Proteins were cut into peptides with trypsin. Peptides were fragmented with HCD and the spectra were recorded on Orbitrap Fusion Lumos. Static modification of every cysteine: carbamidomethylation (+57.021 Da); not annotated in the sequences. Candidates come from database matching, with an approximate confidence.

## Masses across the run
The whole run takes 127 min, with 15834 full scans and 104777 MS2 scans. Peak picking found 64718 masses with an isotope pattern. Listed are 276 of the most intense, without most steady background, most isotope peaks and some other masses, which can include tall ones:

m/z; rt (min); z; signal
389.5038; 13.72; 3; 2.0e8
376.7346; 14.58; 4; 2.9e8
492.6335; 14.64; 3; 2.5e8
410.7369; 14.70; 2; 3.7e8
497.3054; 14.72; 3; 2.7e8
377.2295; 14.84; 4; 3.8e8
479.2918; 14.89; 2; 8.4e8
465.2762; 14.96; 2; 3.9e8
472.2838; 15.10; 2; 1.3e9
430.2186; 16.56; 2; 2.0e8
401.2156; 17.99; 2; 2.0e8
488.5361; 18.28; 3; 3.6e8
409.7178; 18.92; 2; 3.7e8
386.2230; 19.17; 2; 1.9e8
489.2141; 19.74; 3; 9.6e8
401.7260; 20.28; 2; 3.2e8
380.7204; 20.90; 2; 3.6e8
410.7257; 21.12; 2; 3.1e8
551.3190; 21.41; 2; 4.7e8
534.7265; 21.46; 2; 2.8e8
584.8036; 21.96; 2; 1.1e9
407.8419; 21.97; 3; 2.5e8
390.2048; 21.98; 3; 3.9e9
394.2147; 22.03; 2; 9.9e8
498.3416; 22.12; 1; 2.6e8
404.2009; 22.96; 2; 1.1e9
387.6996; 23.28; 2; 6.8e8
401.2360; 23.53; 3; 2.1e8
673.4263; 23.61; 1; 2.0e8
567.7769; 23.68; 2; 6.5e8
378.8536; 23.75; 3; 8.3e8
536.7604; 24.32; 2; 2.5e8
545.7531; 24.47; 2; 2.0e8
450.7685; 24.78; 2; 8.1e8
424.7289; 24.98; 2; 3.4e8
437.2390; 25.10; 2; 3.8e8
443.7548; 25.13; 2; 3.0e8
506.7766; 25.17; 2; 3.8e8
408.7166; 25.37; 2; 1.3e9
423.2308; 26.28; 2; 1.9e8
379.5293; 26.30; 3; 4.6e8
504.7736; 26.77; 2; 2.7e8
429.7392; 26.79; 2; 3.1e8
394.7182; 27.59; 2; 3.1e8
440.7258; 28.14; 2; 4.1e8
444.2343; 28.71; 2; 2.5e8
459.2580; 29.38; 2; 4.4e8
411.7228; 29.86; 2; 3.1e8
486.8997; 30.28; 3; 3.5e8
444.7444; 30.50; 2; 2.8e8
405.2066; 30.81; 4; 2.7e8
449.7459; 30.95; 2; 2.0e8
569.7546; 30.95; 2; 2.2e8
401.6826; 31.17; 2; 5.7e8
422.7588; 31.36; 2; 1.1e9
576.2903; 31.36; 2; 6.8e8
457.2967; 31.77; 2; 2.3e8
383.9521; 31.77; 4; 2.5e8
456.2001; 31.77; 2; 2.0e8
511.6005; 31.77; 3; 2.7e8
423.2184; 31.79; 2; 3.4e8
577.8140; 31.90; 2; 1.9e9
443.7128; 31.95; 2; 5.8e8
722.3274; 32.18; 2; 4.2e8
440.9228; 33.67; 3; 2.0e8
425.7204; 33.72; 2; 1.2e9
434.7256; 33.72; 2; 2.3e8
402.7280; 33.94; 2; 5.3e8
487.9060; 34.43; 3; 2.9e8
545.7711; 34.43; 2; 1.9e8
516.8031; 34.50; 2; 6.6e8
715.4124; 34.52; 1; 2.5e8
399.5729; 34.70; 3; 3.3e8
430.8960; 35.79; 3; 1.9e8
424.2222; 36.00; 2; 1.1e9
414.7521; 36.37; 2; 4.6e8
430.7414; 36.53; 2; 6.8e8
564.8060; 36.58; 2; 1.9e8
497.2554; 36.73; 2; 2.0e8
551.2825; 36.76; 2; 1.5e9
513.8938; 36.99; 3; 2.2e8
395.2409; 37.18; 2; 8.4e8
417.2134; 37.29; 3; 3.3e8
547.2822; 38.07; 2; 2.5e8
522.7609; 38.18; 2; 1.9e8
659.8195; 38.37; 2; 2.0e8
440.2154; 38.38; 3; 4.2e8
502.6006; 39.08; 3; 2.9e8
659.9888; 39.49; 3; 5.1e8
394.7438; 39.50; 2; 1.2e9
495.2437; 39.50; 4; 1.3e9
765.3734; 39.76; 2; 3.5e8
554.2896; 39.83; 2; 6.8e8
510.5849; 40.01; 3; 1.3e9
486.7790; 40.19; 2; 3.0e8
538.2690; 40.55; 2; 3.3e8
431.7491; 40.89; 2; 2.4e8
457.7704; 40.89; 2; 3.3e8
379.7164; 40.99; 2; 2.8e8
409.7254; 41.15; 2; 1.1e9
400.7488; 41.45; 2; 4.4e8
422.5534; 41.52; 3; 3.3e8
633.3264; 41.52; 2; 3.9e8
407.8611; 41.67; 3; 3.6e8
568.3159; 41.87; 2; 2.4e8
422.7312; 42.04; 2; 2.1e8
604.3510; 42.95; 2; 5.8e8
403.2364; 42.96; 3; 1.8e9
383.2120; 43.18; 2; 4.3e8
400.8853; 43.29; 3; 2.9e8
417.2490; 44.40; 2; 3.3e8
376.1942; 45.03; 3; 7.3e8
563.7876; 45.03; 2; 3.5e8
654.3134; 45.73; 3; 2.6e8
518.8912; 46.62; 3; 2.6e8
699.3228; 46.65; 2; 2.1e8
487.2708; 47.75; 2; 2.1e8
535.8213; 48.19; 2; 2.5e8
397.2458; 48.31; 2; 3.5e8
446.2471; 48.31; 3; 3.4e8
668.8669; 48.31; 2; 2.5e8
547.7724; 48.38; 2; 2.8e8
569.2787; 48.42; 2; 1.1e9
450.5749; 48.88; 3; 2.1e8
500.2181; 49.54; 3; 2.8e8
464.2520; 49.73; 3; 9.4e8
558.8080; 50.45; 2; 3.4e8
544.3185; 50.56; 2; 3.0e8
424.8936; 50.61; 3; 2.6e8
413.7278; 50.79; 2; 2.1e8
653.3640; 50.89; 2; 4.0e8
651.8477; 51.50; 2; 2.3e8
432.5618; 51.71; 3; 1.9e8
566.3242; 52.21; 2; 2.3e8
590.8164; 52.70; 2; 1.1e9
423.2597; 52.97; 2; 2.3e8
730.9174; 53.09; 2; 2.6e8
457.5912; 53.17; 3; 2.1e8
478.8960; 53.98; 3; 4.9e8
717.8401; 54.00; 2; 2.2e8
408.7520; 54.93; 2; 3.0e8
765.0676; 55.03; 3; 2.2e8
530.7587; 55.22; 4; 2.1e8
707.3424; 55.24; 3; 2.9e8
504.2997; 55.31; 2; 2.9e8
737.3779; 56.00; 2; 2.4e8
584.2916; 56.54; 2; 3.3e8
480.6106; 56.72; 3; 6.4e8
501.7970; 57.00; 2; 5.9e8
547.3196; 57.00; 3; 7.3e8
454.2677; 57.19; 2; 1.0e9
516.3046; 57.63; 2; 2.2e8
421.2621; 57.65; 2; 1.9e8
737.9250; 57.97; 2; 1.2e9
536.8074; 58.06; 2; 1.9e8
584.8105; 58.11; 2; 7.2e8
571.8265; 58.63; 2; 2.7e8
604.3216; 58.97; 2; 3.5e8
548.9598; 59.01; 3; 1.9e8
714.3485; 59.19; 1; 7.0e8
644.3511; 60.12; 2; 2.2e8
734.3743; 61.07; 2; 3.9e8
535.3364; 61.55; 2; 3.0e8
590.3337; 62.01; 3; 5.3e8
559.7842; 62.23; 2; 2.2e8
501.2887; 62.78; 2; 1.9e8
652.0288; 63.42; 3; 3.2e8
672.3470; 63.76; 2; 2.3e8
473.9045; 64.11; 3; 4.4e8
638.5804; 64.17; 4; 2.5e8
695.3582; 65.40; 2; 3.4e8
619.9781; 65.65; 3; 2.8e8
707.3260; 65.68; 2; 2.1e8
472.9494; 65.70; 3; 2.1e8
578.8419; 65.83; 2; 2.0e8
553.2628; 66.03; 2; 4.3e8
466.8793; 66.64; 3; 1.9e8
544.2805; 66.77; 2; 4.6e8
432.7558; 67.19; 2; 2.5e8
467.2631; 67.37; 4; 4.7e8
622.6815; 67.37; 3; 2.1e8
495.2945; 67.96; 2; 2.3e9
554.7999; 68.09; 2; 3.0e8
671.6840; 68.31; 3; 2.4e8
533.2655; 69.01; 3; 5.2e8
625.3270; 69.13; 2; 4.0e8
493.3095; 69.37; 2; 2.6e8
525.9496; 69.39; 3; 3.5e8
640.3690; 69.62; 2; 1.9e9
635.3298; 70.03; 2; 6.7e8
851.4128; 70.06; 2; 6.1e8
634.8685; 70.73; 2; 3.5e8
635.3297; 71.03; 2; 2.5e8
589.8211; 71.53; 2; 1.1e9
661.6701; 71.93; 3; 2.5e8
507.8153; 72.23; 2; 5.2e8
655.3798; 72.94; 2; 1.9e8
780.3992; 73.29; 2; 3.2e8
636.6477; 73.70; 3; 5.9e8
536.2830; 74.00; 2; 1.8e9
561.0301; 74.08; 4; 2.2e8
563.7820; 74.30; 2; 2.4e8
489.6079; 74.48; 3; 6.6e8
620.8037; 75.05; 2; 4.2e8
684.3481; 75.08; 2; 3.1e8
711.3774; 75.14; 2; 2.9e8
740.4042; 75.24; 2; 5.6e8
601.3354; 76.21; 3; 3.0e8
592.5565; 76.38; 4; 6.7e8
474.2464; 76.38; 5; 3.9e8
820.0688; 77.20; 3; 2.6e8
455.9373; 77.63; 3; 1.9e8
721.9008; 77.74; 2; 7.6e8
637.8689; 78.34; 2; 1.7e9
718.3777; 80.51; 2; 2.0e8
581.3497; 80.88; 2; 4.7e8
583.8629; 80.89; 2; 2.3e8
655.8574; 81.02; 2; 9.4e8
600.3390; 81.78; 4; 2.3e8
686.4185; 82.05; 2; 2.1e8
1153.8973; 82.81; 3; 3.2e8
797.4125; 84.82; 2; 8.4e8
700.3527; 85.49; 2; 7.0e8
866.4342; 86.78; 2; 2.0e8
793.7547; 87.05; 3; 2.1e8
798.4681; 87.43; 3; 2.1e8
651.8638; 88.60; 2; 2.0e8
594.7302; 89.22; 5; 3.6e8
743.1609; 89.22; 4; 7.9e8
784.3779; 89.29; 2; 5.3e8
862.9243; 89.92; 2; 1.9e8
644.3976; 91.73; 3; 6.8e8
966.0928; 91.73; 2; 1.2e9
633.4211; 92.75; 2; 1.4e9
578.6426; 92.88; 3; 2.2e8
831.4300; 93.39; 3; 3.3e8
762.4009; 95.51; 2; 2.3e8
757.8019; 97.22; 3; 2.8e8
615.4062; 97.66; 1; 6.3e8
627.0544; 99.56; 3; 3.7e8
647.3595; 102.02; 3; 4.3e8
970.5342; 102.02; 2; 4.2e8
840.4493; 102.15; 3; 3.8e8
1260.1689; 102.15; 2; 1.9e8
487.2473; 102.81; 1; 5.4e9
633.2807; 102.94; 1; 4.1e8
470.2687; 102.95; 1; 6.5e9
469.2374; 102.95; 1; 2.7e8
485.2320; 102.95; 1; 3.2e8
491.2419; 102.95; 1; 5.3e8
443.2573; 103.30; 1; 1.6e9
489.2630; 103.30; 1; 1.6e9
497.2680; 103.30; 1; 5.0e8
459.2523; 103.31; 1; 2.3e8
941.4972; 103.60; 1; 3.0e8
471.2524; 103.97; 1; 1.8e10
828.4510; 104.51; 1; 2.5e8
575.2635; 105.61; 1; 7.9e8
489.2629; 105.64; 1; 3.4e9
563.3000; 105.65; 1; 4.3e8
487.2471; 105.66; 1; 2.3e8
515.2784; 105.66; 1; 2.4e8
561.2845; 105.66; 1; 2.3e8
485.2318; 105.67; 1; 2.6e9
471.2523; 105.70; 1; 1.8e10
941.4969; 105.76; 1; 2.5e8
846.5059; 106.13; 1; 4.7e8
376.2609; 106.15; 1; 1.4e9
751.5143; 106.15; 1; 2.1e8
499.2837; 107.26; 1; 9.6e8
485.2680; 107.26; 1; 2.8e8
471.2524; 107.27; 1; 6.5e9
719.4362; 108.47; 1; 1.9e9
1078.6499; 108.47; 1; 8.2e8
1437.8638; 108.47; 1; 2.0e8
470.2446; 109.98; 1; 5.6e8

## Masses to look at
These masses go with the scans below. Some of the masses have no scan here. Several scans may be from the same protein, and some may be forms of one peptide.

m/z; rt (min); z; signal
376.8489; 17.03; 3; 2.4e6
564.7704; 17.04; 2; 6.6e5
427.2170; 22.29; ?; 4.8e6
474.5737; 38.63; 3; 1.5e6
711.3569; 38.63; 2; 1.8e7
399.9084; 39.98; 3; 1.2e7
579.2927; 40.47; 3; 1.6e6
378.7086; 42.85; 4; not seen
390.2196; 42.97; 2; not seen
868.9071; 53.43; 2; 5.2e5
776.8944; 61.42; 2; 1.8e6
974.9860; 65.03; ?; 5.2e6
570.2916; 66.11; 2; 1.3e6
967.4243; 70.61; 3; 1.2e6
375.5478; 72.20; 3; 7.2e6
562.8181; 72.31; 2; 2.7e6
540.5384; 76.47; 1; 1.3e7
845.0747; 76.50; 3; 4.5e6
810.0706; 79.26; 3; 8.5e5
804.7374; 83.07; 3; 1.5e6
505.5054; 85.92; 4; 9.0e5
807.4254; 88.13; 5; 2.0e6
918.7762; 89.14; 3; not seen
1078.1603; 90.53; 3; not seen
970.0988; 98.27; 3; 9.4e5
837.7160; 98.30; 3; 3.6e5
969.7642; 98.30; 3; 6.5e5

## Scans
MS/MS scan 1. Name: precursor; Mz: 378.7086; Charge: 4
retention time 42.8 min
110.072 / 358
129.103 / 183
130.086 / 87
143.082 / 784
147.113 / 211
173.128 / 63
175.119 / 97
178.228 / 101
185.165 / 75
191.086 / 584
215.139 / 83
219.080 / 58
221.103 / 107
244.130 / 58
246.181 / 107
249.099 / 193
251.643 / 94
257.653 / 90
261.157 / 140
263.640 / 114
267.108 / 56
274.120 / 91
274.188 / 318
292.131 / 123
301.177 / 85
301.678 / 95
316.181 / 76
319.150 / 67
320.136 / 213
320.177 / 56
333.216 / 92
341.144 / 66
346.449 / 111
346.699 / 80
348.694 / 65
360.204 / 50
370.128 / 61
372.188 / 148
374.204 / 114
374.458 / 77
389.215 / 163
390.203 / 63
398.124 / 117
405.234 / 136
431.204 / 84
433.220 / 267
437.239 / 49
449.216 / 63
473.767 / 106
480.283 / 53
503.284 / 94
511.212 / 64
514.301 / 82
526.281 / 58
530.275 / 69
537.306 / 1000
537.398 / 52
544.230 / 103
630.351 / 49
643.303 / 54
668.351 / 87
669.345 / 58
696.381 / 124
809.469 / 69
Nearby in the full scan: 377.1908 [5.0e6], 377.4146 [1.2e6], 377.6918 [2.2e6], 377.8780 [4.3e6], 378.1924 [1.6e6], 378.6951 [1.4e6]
Explained peaks: y_1 175.119 | y_2 274.188 | y_3 389.215 | y_4 526.281 | y_4^2 263.640 | y_5^2 320.177 | y_6 696.381 | y_6^2 348.694 | y_7 809.469 | y_7^2 405.234 | y_8^2 473.767 | y_8^3 316.181 | y_12^4 346.449 | b_2 267.108 | b_8^2 437.239 | b_12^2 669.345 | y_3-NH3 372.188 | y_9-H2O^2 514.301 | b_2-H2O 249.099 | b_4-H2O 449.216 | prec-H2O^4 374.204 | prec-NH3^4 374.458 | H immonium 110.072 | y_12^4 isotope 346.699
Candidate: EHVTVHLGLHDVR (confidence 99%)

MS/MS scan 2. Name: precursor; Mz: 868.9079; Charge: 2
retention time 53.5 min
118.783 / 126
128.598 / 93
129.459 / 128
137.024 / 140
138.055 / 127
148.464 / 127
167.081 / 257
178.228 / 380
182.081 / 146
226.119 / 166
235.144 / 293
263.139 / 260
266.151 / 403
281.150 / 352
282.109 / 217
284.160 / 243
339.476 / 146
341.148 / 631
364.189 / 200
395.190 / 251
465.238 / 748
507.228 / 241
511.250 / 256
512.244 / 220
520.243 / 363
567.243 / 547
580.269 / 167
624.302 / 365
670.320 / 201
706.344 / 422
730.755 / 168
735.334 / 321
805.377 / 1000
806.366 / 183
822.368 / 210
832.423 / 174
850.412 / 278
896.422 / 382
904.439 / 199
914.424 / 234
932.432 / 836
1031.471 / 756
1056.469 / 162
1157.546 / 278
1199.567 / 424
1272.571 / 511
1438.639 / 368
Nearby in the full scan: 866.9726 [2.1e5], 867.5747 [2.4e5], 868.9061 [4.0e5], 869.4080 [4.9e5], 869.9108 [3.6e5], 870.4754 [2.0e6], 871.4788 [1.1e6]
Explained peaks: y_1 182.081 | y_2 281.150 | y_4 465.238 | y_5 580.269 | y_7 805.377 | y_9 1031.471 | y_11 1199.567 | b_2 263.139 | b_3 364.189 | b_7 706.344 | b_9 932.432 | b_11 1157.546 | b_12 1272.571 | b_5-H2O 520.243 | b_9-H2O 914.424 | b_14-H2O 1438.639 | a_2 235.144 | a_9 904.439 | PQ internal 226.119 | PAP internal 266.151 | PSV internal 284.160 | PQD internal 341.148 | PEPQD internal 567.243 | PQDPSV internal 624.302
Candidate: YVTSSPAPEPQDPSVY (confidence 99%)

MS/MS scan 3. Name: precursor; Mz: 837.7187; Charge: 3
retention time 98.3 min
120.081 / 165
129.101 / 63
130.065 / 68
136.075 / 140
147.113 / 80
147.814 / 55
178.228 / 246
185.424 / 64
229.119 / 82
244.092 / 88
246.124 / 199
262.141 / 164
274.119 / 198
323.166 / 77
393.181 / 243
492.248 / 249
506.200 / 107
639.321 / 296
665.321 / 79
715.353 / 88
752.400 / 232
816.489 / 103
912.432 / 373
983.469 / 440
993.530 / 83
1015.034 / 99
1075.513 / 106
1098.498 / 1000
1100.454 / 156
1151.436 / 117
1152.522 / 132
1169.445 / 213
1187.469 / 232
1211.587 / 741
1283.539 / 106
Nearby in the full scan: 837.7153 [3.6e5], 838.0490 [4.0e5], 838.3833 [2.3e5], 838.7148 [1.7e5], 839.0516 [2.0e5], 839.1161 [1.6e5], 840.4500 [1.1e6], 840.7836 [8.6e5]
Explained peaks: y_1 147.113 | y_2 262.141 | y_3 393.181 | y_4 492.248 | y_5 639.321 | y_6 752.400 | y_7 912.432 | y_8 983.469 | y_9 1098.498 | y_10 1211.587 | b_2 274.119 | b_10 1187.469 | y_1-H2O 129.101 | b_4-H2O 506.200 | b_10-H2O 1169.445 | b_11-NH3 1283.539 | a_2 246.124 | LD internal 229.119 | F immonium 120.081 | Y immonium 136.075
Candidate: SWSYGQFEDSILDACLFVMDK (confidence 99%)

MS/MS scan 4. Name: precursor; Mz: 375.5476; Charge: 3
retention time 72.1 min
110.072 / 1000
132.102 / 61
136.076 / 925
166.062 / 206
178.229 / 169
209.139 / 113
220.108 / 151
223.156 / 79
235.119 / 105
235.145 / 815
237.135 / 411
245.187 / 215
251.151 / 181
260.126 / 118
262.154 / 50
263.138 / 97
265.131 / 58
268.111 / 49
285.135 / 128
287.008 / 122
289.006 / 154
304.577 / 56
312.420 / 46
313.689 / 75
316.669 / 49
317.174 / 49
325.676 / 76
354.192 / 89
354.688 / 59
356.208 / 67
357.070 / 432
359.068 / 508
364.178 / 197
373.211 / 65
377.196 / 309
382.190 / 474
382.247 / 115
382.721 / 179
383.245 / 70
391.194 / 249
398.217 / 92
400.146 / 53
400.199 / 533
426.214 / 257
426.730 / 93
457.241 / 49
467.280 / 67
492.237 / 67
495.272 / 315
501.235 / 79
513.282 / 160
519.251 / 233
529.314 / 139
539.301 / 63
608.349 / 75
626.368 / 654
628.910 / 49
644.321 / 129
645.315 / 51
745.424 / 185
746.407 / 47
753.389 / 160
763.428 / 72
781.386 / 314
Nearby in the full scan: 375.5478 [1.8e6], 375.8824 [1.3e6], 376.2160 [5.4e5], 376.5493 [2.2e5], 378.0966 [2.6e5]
Explained peaks: y_1 132.102 | y_2 245.187 | y_3 382.247 | y_4 529.314 | y_5 626.368 | y_5^2 313.689 | y_6 763.428 | y_8^2 513.282 | b_2 263.138 | a_2 235.145 | HPF internal 382.190 | FHL internal 398.217 | YVH internal 400.199 | PFHL internal 495.272 | HPFH internal 519.251 | H immonium 110.072 | Y immonium 136.076
Candidate: VYVHPFHLL (confidence 99%)

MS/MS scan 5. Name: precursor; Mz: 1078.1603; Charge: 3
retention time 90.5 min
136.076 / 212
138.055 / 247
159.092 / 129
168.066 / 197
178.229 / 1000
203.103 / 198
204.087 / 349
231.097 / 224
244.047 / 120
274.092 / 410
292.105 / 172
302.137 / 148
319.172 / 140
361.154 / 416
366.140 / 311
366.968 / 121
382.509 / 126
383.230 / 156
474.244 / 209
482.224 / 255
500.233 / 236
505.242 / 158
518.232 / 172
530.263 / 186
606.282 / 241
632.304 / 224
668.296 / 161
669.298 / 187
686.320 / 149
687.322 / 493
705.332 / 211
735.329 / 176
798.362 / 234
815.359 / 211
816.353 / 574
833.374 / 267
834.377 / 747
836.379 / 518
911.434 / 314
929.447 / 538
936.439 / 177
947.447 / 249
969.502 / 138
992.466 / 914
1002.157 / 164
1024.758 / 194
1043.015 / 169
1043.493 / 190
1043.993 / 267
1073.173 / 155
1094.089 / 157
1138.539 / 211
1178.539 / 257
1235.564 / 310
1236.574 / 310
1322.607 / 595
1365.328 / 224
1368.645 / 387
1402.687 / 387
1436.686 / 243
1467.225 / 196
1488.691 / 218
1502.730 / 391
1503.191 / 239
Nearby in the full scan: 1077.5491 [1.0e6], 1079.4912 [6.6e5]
Explained peaks: y_3 319.172 | y_5 505.242 | y_6 606.282 | y_7 735.329 | y_8 836.379 | y_10 992.466 | y_11 1178.539 | y_12 1235.564 | y_13 1322.607 | y_27^2 1436.686 | b_3 361.154 | b_4 474.244 | b_6 686.320 | y_23-H2O^2 1236.574 | b_6-H2O 668.296 | Y immonium 136.076 | W immonium 159.092
Candidate: TVCLPDGPFLSGTECYISGWGVTETGEGSR (confidence 90%)

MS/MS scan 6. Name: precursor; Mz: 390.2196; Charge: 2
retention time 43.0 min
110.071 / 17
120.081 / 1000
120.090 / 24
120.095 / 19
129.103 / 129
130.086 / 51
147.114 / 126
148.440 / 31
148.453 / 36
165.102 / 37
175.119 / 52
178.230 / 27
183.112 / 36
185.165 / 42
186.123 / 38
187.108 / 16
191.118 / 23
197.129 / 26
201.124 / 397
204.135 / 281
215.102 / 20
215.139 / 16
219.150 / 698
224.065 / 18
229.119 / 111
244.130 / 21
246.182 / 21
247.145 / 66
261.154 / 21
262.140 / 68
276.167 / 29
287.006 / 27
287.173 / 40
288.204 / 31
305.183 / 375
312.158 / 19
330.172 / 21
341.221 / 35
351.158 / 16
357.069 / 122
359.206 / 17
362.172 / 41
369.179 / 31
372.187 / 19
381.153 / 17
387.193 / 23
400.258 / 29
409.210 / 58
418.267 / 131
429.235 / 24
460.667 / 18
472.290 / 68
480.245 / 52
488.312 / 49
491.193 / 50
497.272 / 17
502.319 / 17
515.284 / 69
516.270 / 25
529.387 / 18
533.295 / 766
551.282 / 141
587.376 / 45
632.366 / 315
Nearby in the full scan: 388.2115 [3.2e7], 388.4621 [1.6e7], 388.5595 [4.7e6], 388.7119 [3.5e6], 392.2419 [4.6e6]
Explained peaks: y_1 147.114 | y_2 204.135 | y_3 305.183 | y_4 418.267 | y_5 533.295 | y_6 632.366 | b_2 247.145 | b_3 362.172 | y_1-H2O 129.103 | y_1-NH3 130.086 | y_2-H2O 186.123 | y_2-NH3 187.108 | y_3-H2O 287.173 | y_4-H2O 400.258 | y_4-NH3^2 201.124 | y_5-H2O 515.284 | y_5-NH3 516.270 | a_2 219.150 | LT-H2O internal 197.129 | VD internal 215.102 | LT internal 215.139 | DL internal 229.119 | VDLT internal 429.235 | F immonium 120.081
Candidate: FVDLTGK (confidence 99%)

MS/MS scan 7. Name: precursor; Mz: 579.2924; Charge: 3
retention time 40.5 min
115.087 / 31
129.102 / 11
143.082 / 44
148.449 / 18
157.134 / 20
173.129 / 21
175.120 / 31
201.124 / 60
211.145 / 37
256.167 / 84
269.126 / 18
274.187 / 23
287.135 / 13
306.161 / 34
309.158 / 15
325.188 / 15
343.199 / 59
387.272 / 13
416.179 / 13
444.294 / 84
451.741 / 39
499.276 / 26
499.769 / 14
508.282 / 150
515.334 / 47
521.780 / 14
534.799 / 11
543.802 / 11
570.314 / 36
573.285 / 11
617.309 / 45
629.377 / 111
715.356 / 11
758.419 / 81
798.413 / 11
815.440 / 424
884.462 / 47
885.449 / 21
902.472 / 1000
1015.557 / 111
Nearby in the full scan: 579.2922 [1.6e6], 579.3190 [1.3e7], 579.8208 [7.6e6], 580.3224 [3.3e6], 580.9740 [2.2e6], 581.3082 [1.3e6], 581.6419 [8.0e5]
Explained peaks: y_1 175.120 | y_2 306.161 | y_5 617.309 | y_5^2 309.158 | b_13^2 715.356 | prec-NH3^3 573.285
Candidate: KGTLDKETNMPVDMR as its M+1 isotope (confidence 45%)

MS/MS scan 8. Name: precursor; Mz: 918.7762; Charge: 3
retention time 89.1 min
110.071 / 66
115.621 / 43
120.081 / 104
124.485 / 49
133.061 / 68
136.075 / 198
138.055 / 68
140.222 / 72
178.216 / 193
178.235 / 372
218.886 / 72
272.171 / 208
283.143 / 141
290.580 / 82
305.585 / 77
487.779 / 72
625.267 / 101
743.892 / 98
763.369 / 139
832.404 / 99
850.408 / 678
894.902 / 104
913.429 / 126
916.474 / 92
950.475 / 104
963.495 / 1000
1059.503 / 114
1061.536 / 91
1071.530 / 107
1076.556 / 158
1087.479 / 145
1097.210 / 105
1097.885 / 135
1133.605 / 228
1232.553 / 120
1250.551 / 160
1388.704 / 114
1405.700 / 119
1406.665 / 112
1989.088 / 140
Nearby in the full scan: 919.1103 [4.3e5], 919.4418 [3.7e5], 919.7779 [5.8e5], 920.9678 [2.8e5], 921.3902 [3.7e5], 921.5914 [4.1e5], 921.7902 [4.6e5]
Explained peaks: y_2 272.171 | y_6 763.369 | y_7 850.408 | y_8 963.495 | y_9 1076.556 | y_10 1133.605 | y_13 1405.700 | b_5 625.267 | b_9 1087.479 | b_10 1250.551 | y_7-H2O 832.404 | y_13-NH3 1388.704 | y_14-H2O^2 743.892 | a_2 283.143 | F immonium 120.081 | Y immonium 136.075
Candidate: FYDAQFSDLYVGTNGIISTQDFPR (confidence 90%)

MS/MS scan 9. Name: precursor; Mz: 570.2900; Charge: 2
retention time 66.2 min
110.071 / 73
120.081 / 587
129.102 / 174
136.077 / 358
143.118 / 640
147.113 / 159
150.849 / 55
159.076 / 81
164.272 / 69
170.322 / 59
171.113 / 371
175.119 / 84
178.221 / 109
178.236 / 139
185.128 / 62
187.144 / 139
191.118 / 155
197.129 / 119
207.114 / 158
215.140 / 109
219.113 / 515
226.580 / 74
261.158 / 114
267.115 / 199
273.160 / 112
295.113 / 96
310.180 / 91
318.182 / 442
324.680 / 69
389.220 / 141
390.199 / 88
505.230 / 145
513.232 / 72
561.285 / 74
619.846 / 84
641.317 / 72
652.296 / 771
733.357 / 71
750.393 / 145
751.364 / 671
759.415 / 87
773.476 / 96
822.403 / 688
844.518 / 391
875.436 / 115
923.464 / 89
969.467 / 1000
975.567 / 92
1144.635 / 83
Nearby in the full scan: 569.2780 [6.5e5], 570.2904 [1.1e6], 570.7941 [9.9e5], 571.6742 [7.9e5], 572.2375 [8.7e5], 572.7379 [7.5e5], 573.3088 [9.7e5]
Explained peaks: y_1 147.113 | y_2 261.158 | y_3 390.199 | y_4 505.230 | y_5 652.296 | y_6 751.364 | y_7 822.403 | y_8 969.467 | b_2 171.113 | b_3 318.182 | b_4 389.220 | b_7 750.393 | y_1-H2O 129.102 | y_6-H2O 733.357 | a_2 143.118 | prec-H2O^2 561.285 | FA-CO internal 191.118 | FA internal 219.113 | F immonium 120.081
Candidate: AVFAVFDENK (confidence 99%)

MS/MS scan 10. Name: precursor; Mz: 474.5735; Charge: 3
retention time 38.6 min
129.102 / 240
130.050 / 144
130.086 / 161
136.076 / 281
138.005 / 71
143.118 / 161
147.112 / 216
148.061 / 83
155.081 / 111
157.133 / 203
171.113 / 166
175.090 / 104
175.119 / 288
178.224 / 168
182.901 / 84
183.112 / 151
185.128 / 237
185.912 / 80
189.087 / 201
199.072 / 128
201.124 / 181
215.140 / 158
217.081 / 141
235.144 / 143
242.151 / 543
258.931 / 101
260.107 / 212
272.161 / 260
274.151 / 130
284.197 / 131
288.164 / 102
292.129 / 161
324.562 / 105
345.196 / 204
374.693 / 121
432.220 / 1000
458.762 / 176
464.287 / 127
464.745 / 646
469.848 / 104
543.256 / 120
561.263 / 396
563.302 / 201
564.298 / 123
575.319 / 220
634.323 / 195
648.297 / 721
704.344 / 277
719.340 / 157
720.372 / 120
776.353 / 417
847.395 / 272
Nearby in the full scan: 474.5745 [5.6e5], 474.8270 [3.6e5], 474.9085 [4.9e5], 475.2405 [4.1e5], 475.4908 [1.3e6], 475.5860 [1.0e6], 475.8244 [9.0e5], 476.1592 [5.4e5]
Explained peaks: y_1 175.119 | y_4 432.220 | y_5 561.263 | y_6 648.297 | y_7 719.340 | y_8 776.353 | y_9 847.395 | b_2 185.128 | b_3 284.197 | b_5 575.319 | y_5-H2O 543.256 | a_2 157.133 | Y immonium 136.076
Candidate: LAVYQAGASEGAER (confidence 99%)

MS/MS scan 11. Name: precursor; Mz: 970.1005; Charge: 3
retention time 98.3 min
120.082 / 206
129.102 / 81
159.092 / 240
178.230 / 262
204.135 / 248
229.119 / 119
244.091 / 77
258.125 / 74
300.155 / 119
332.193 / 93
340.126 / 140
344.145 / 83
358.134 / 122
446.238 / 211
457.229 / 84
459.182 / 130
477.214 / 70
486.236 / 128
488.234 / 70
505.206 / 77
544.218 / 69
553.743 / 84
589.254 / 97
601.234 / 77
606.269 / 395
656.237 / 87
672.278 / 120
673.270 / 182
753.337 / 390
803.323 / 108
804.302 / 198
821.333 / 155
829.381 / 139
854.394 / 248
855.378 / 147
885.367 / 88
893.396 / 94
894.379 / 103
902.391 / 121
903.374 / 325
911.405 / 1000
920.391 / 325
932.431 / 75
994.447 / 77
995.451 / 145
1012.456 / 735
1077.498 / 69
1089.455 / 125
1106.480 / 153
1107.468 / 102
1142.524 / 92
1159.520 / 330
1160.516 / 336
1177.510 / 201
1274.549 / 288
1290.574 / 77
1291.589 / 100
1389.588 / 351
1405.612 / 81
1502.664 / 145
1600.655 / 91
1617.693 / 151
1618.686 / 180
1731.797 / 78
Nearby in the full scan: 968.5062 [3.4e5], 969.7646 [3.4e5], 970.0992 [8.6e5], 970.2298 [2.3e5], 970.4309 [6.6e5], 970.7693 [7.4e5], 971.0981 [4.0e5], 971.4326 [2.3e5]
Explained peaks: y_2 204.135 | y_3 332.193 | y_4 446.238 | y_5 606.269 | y_6 753.337 | y_7 854.394 | y_8 911.405 | y_9 1012.456 | y_10 1159.520 | y_11 1274.549 | y_12 1389.588 | y_13 1502.664 | y_14 1617.693 | y_17^2 994.447 | b_2 244.091 | b_3 358.134 | b_4 505.206 | b_8 821.333 | b_9 920.391 | b_10 1106.480 | b_11 1177.510 | b_12 1290.574 | b_13 1405.612 | y_1-H2O 129.102 | y_8-H2O 893.396 | y_8-NH3 894.379 | y_14-NH3 1600.655 | b_3-H2O 340.126 | b_5-H2O 544.218 | b_6-H2O 601.234 | b_7-H2O 672.278 | b_7-NH3 673.270 | b_8-H2O 803.323 | b_8-NH3 804.302 | b_9-H2O 902.391 | b_9-NH3 903.374 | b_10-NH3 1089.455 | a_4 477.214 | ID internal 229.119 | WA internal 258.125 | AID internal 300.155 | DLD internal 344.145 | IDLD internal 457.229 | WAID internal 486.236 | AMVW internal 488.234 | F immonium 120.082 | W immonium 159.092 | y_10 isotope 1160.516 | b_12 isotope 1291.589 | y_14 isotope 1618.686
Candidate: ENNFGGAMVWAIDLDDFTGTFCNQGK as its M+1 isotope (confidence 99%)

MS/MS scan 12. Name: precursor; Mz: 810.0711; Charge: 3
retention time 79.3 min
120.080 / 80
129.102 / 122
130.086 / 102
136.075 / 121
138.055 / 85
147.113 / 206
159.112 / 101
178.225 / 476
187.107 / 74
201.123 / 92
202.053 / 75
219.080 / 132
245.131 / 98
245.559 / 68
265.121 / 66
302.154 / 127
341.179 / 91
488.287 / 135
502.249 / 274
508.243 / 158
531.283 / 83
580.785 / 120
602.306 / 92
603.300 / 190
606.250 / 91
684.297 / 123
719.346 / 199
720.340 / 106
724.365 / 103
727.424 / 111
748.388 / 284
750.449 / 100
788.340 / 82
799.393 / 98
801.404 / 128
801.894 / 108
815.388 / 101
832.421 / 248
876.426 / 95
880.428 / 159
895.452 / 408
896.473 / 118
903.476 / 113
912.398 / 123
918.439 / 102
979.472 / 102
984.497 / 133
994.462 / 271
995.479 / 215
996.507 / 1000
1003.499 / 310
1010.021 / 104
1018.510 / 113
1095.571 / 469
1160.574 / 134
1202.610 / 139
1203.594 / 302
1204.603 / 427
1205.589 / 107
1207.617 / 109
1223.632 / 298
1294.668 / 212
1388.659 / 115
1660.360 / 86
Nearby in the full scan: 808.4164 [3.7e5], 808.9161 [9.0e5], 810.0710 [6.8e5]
Explained peaks: y_1 147.113 | y_3^2 159.112 | y_7 748.388 | y_8 895.452 | y_9 996.507 | y_10 1095.571 | y_11 1223.632 | y_12 1294.668 | b_2 219.080 | b_6 606.250 | b_7 719.346 | b_8 832.421 | b_10 1003.499 | b_12 1205.589 | y_1-H2O 129.102 | y_1-NH3 130.086 | y_4-NH3^2 201.123 | y_9-NH3 979.472 | y_11-H2O^2 603.300 | y_17-NH3^2 903.476 | b_8-NH3 815.388 | F immonium 120.080
Candidate: AM[Oxidation]QSTALINGMAQVTFNSETAVK (confidence 99%)

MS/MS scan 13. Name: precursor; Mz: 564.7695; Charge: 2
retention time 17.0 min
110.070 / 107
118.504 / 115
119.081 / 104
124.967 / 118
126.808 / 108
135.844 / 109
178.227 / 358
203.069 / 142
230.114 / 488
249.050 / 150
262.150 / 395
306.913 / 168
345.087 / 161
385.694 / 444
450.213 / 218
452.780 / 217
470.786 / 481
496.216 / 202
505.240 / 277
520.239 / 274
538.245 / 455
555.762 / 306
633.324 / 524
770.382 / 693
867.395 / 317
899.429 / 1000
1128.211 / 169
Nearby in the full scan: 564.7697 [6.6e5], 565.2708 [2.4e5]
Explained peaks: y_2 262.150 | y_4 520.239 | y_5 633.324 | y_6 770.382 | y_6^2 385.694 | y_7 899.429 | y_7^2 450.213 | b_2 230.114 | b_4 496.216 | b_7 867.395 | y_8-H2O^2 505.240 | prec-H2O^2 555.762 | H immonium 110.070
Candidate: TQEHIEESR (confidence 99%)

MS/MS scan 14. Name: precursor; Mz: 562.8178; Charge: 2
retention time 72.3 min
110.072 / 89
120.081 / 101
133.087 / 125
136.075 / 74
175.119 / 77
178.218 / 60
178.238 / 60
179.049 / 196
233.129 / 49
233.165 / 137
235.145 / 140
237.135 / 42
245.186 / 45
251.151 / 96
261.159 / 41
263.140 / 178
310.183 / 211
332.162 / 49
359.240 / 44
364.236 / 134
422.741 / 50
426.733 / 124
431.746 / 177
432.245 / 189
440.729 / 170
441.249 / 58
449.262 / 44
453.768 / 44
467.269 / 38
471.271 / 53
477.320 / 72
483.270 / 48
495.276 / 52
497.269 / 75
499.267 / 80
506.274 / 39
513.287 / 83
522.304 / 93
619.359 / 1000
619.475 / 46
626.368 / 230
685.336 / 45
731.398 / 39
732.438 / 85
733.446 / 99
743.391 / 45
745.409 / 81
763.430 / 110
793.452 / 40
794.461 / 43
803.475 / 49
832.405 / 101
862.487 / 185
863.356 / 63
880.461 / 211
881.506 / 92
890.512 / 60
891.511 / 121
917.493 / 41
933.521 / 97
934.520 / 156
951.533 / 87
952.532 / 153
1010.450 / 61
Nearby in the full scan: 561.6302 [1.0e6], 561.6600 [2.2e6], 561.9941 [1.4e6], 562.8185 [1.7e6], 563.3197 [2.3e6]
Same neutral mass as scan 4, at another charge and at about the same time. The peaks in common include scan 4's b_2, y_2, y_5, y_6 and y_8^2.
Explained peaks: y_2 245.186 | y_5 626.368 | y_6 763.430 | y_7 862.487 | y_7^2 431.746 | y_8^2 513.287 | b_2 263.140 | b_4 499.267 | b_6 743.391 | b_7 880.461 | b_7^2 440.729 | b_8^2 497.269 | y_3-H2O 364.236 | a_2 235.145 | a_4 471.271 | PFHL internal 495.276 | H immonium 110.072 | F immonium 120.081 | Y immonium 136.075 | y_7^2 isotope 432.245
Candidate: VYVHPFHLL (confidence 99%)

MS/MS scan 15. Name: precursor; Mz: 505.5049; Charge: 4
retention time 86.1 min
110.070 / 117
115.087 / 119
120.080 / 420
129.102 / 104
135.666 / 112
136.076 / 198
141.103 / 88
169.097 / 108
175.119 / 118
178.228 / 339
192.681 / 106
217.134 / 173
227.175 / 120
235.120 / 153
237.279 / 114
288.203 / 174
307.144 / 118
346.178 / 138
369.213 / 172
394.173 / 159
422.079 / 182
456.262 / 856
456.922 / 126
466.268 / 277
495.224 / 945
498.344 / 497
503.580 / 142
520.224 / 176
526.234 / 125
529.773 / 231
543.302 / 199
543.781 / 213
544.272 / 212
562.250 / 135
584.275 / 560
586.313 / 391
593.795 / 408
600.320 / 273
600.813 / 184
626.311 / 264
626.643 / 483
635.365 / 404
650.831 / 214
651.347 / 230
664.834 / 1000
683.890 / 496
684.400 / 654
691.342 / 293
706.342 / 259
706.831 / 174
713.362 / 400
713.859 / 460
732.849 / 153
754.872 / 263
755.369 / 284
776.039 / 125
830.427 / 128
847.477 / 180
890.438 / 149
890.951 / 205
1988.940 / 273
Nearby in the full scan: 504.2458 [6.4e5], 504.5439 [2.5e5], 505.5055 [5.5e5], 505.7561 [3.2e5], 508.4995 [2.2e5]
Explained peaks: y_2 307.144 | y_3 394.173 | y_4 495.224 | y_6 691.342 | y_6^2 346.178 | y_10^2 584.275 | y_12^2 706.342 | y_13^2 754.872 | y_16^2 890.438 | y_1-H2O 129.102 | a_2 115.087 | PASI internal 369.213 | PASIP internal 466.268 | F immonium 120.080 | y_13^2 isotope 755.369
Candidate: AAPASIPPFPVLEPVTSCK + a calcium ion in place of two protons (+37.947 Da) (site open) (confidence 40%)

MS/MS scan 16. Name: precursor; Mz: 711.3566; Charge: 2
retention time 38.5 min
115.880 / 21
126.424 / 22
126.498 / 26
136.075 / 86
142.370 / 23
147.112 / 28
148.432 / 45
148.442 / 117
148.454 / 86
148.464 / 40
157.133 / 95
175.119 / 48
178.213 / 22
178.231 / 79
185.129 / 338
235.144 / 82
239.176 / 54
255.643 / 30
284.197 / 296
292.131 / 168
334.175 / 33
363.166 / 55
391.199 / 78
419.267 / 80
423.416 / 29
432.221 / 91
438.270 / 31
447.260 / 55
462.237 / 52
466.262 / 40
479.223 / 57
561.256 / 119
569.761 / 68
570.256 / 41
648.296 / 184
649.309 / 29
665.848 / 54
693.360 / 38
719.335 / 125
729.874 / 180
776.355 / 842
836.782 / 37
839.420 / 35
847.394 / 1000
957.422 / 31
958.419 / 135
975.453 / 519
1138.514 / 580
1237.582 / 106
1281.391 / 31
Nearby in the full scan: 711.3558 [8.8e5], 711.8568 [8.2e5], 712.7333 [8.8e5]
Same neutral mass as scan 10, at another charge and at about the same time. Recurring here: that scan's b_3, y_1, y_4, y_5, y_6, y_7, y_8 and y_9.
Explained peaks: y_1 175.119 | y_4 432.221 | y_5 561.256 | y_6 648.296 | y_7 719.335 | y_8 776.355 | y_9 847.394 | y_10 975.453 | y_11 1138.514 | y_11^2 569.761 | y_12 1237.582 | b_2 185.129 | b_3 284.197 | b_4 447.260 | y_10-NH3 958.419 | y_10-H2O^2 479.223 | a_2 157.133 | a_4 419.267 | YQ internal 292.131 | AVY internal 334.175 | YQA internal 363.166 | VYQ internal 391.199 | AVYQ internal 462.237 | Y immonium 136.075
Candidate: LAVYQAGASEGAER (confidence 99%)

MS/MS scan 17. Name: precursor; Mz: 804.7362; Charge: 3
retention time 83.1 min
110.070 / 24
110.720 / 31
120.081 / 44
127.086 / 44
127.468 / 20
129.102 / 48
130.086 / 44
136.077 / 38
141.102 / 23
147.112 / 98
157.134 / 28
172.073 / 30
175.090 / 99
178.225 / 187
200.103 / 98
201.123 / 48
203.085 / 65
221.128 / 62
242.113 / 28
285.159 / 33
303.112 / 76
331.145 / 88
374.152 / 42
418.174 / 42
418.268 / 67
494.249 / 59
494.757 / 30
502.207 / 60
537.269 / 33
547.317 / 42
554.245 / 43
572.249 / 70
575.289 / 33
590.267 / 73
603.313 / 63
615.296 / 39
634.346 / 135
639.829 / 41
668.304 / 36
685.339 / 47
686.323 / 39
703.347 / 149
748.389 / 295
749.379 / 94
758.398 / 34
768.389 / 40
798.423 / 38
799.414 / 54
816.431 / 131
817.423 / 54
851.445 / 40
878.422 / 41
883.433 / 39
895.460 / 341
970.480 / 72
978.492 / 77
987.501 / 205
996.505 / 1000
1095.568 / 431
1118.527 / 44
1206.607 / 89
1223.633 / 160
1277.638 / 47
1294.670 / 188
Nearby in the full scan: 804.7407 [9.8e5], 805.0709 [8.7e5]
Against scan 12, this peptide measures about 16.00 Da lighter. Recurring here: scan 12's y_1, y_7, y_8, y_9, y_10, y_11 and y_12. Shifted by that mass: scan 12's b_7 to 703.347, b_8 to 816.431, b_10 to 987.501.
Explained peaks: y_1 147.112 | y_4 418.268 | y_5 547.317 | y_6 634.346 | y_7 748.389 | y_8 895.460 | y_9 996.505 | y_10 1095.568 | y_11 1223.633 | y_12 1294.670 | b_2 203.085 | b_3 331.145 | b_4 418.174 | b_6 590.267 | b_7 703.347 | b_8 816.431 | b_10 987.501 | b_11 1118.527 | y_1-H2O 129.102 | y_1-NH3 130.086 | y_4-NH3^2 201.123 | y_8-NH3 878.422 | y_9-H2O 978.492 | y_11-NH3 1206.607 | y_11-H2O^2 603.313 | y_12-NH3 1277.638 | b_5-NH3 502.207 | b_6-H2O 572.249 | b_7-H2O 685.339 | b_7-NH3 686.323 | b_8-H2O 798.423 | b_8-NH3 799.414 | b_10-NH3 970.480 | a_2 175.090 | NG internal 172.073 | AQ internal 200.103 | ING internal 285.159 | NGM internal 303.112 | NGMA internal 374.152 | F immonium 120.081
Candidate: AMQSTALINGMAQVTFNSETAVK (confidence 99%)

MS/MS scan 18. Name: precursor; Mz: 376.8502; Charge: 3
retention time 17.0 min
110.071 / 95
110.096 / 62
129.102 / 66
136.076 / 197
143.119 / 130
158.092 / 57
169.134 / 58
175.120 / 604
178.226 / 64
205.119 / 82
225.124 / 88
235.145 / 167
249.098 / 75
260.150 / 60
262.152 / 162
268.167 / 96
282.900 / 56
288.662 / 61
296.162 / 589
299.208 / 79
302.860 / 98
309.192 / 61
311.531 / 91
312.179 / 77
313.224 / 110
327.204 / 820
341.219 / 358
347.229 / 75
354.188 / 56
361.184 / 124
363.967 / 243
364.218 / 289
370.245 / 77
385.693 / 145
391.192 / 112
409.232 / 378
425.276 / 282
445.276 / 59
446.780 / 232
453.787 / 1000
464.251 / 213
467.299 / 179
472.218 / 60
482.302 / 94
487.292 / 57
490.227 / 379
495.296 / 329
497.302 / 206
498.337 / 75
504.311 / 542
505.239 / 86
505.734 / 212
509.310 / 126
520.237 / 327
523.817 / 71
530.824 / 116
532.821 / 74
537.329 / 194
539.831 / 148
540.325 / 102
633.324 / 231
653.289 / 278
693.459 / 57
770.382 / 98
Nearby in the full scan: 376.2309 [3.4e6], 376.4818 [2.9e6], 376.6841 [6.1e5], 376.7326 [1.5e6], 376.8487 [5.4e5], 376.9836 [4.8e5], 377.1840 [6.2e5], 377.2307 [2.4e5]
Same neutral mass as scan 13, in a different charge state and at about the same time. Shared peaks include scan 13's y_2, y_4, y_5, y_6 and y_6^2.
Explained peaks: y_1 175.120 | y_2 262.152 | y_3 391.192 | y_4 520.237 | y_5 633.324 | y_6 770.382 | y_6^2 385.693 | y_1-NH3 158.092 | y_8-H2O^2 505.239 | y_8-NH3^2 505.734 | H immonium 110.071
Candidate: TQEHIEESR (confidence 99%)

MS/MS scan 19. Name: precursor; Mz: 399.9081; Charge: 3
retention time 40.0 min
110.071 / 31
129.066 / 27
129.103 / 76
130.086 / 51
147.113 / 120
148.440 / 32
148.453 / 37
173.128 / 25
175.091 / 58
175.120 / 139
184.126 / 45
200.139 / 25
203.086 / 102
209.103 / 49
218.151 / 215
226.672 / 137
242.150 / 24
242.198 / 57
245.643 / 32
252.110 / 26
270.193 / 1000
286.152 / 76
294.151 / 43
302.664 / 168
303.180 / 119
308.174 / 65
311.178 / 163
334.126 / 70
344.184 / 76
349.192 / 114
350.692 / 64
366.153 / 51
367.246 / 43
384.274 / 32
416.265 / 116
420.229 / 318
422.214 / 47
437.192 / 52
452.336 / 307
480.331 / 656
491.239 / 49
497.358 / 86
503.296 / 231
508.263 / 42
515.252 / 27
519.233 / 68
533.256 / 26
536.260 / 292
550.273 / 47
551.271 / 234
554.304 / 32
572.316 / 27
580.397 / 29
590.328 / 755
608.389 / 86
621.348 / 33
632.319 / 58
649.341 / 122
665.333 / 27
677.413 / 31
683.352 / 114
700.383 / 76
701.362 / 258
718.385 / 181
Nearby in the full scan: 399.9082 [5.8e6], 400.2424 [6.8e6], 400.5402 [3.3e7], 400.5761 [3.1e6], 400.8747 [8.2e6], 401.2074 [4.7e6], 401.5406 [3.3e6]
Explained peaks: y_1 175.120 | y_2 303.180 | y_3 416.265 | y_4 503.296 | y_5 590.328 | y_6 718.385 | b_2 270.193 | b_3 367.246 | b_3^2 184.126 | b_4 480.331 | b_5 608.389 | y_2-NH3 286.152 | y_5-H2O 572.316 | y_6-H2O 700.383 | y_6-NH3 701.362 | y_6-H2O^2 350.692 | b_6-H2O 677.413 | a_2 242.198 | a_4 452.336 | a_5 580.397 | IQ internal 242.150
Candidate: RIPIQSSLQR (confidence 99%)
Probably co-isolated: VAHNNLMAMAK, charge 3, m/z 400.54; its peaks: y_1 147.113 | y_2 218.151 | b_3 308.174 | y_3 349.192 | y_4 420.229 | b_4 422.214 | b_5 536.260 | y_5 551.271 | b_6 649.341

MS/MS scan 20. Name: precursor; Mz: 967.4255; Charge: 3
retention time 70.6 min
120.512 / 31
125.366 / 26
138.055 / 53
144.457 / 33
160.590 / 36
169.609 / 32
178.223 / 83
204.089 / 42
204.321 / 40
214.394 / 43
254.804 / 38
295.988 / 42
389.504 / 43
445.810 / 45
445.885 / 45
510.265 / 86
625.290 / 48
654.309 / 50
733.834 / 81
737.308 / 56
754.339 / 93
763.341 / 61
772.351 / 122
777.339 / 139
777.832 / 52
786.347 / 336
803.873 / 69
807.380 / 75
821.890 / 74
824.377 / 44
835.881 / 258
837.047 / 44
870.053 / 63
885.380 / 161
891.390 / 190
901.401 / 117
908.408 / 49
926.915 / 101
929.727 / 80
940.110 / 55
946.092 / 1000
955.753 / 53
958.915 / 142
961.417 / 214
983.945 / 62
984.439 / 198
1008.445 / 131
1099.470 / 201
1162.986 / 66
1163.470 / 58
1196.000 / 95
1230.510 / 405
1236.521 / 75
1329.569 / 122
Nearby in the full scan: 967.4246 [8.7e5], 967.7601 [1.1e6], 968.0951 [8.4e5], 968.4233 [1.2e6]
Explained peaks: y_4 510.265 | y_5 625.290 | y_6 754.339 | y_7 885.380 | y_8 984.439 | y_9 1099.470 | y_10 1230.510 | y_11 1329.569 | y_12^2 733.834 | y_13^2 777.339 | y_16^2 983.945 | y_19^2 1162.986 | y_20^2 1236.521 | y_22^3 891.390 | y_23^3 929.727 | b_13^2 786.347 | b_14^2 835.881 | b_15^2 901.401 | b_16^2 958.915 | b_17^2 1008.445 | b_20^2 1196.000 | y_6-NH3 737.308 | b_13-NH3^2 777.832 | prec-CH4SO^3 946.092 | prec-H2O^3 961.417
Candidate: IDSLM[Oxidation]ENDREQSHVMDVMEDSFTR (confidence 99%)

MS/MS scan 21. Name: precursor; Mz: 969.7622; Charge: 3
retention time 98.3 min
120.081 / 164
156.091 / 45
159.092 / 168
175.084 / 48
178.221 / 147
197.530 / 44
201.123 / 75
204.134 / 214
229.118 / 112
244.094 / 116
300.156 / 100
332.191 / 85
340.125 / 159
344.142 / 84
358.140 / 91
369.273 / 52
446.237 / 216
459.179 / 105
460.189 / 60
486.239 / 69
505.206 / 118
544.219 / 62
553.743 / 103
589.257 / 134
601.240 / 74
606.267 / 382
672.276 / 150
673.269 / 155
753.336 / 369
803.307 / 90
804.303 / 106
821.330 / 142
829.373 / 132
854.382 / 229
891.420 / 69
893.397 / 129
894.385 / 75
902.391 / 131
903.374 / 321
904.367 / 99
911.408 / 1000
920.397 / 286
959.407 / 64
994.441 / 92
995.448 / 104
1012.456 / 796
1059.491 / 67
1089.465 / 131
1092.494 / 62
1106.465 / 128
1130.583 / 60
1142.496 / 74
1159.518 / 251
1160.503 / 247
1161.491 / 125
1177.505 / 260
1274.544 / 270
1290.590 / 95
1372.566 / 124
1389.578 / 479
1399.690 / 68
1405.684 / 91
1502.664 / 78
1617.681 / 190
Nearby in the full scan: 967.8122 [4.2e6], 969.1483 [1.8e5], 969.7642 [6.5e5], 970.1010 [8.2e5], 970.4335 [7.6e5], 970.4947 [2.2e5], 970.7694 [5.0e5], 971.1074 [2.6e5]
Explained peaks: y_2 204.134 | y_3 332.191 | y_4 446.237 | y_5 606.267 | y_6 753.336 | y_7 854.382 | y_8 911.408 | y_9 1012.456 | y_10 1159.518 | y_11 1274.544 | y_12 1389.578 | y_13 1502.664 | y_14 1617.681 | y_17^2 994.441 | b_2 244.094 | b_3 358.140 | b_4 505.206 | b_8 821.330 | b_9 920.397 | b_10 1106.465 | b_11 1177.505 | b_12 1290.590 | y_8-H2O 893.397 | y_8-NH3 894.385 | y_10-NH3 1142.496 | y_12-NH3 1372.566 | b_3-H2O 340.125 | b_5-H2O 544.219 | b_6-H2O 601.240 | b_7-H2O 672.276 | b_7-NH3 673.269 | b_8-H2O 803.307 | b_8-NH3 804.303 | b_9-H2O 902.391 | b_9-NH3 903.374 | b_10-NH3 1089.465 | b_11-NH3 1160.503 | ID-CO internal 201.123 | ID internal 229.118 | AID internal 300.156 | WAID internal 486.239 | F immonium 120.081 | W immonium 159.092
Candidate: ENNFGGAMVWAIDLDDFTGTFCNQGK (confidence 99%)

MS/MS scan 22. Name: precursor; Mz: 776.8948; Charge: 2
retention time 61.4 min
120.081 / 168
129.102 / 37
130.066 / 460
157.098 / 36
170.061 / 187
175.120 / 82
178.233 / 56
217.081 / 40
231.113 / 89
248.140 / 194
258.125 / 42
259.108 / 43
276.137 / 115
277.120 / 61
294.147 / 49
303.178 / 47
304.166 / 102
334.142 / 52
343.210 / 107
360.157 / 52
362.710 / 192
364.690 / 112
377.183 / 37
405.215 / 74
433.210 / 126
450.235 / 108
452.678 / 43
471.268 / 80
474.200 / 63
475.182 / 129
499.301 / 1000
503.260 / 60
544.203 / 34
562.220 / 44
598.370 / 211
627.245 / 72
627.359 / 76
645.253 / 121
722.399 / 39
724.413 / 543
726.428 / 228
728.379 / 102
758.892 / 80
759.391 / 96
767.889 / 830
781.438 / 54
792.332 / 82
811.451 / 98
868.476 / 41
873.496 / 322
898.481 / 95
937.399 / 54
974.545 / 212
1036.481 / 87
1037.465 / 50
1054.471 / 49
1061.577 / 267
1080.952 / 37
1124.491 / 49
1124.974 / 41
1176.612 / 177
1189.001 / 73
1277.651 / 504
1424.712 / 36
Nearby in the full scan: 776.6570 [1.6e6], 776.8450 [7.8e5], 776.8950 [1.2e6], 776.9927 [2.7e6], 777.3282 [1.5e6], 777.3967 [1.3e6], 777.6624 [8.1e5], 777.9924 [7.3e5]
Explained peaks: y_1 175.120 | y_2 303.178 | y_4 499.301 | y_5 598.370 | y_6 726.428 | y_7 873.496 | y_8 974.545 | y_9 1061.577 | y_10 1176.612 | y_11 1277.651 | y_12 1424.712 | b_2 276.137 | b_3 377.183 | b_2-H2O 258.125 | b_2-NH3 259.108 | b_3-NH3 360.157 | b_4-H2O 474.200 | b_4-NH3 475.182 | b_5-NH3 562.220 | b_8-H2O 937.399 | b_9-H2O 1036.481 | b_9-NH3 1037.465 | a_2 248.140 | prec-H2O^2 767.889 | TD internal 217.081 | F immonium 120.081
Candidate: QFTDSTFQVPVQR (confidence 99%)

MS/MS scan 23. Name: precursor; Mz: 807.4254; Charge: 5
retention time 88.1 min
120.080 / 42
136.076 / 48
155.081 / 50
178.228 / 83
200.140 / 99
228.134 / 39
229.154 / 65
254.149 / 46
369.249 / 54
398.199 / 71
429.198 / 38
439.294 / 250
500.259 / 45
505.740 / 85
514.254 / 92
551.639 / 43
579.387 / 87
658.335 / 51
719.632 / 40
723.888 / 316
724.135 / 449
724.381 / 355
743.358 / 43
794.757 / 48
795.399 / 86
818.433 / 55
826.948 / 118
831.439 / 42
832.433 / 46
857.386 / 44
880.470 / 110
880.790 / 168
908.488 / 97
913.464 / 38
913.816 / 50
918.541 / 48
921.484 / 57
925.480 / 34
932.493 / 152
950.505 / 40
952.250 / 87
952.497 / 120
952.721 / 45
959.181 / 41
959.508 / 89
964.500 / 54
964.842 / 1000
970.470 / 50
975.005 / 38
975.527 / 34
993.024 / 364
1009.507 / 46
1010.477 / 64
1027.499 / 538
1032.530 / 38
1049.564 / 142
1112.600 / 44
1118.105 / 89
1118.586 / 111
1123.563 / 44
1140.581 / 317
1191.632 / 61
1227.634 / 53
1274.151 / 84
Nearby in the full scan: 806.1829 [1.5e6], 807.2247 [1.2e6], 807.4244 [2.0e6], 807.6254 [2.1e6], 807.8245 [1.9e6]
Explained peaks: y_16^2 826.948 | y_16^3 551.639 | y_19^2 964.500 | y_20^2 993.024 | y_21^2 1049.564 | y_22^2 1118.105 | y_23^2 1191.632 | y_23^3 794.757 | y_24^3 818.433 | y_25^3 880.470 | y_26^3 913.464 | y_27^3 932.493 | y_28^3 964.842 | b_2 228.134 | b_6 743.358 | b_7 857.386 | b_7^2 429.198 | b_8 970.470 | b_9 1027.499 | b_9^2 514.254 | b_10 1140.581 | b_9-NH3 1010.477 | b_9-NH3^2 505.740 | b_10-NH3 1123.563 | a_2 200.140 | PG internal 155.081 | PGV internal 254.149 | PGVWAF internal 658.335 | F immonium 120.080 | Y immonium 136.076
Candidate: NLYQHSNLGIPGVWAFHIGSTSPLDNVRPATIGGDLSK as its M+1 isotope (confidence 90%)

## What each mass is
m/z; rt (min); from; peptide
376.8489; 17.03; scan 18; TQEHIEESR
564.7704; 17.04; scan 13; TQEHIEESR
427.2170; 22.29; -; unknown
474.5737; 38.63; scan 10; LAVYQAGASEGAER
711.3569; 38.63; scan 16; LAVYQAGASEGAER
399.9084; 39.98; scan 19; RIPIQSSLQR
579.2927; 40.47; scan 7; KGTLDKETNMPVDMR as its M+1 isotope (only a guess)
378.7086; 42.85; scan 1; EHVTVHLGLHDVR
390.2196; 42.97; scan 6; FVDLTGK
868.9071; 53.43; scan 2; YVTSSPAPEPQDPSVY
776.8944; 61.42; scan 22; QFTDSTFQVPVQR
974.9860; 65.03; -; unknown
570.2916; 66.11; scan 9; AVFAVFDENK
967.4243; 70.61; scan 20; IDSLM[Oxidation]ENDREQSHVMDVMEDSFTR
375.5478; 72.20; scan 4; VYVHPFHLL
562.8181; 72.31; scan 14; VYVHPFHLL
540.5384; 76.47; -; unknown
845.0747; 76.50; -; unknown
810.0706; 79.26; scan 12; AM[Oxidation]QSTALINGMAQVTFNSETAVK
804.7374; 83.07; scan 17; AMQSTALINGMAQVTFNSETAVK
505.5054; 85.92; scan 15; AAPASIPPFPVLEPVTSCK and a calcium ion in place of two protons (+37.947 Da), position not fixed by the fragments (only a guess)
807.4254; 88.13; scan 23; NLYQHSNLGIPGVWAFHIGSTSPLDNVRPATIGGDLSK as its M+1 isotope
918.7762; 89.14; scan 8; FYDAQFSDLYVGTNGIISTQDFPR
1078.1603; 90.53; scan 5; TVCLPDGPFLSGTECYISGWGVTETGEGSR
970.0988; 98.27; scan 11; ENNFGGAMVWAIDLDDFTGTFCNQGK as its M+1 isotope
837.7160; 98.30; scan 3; SWSYGQFEDSILDACLFVMDK
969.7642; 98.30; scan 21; ENNFGGAMVWAIDLDDFTGTFCNQGK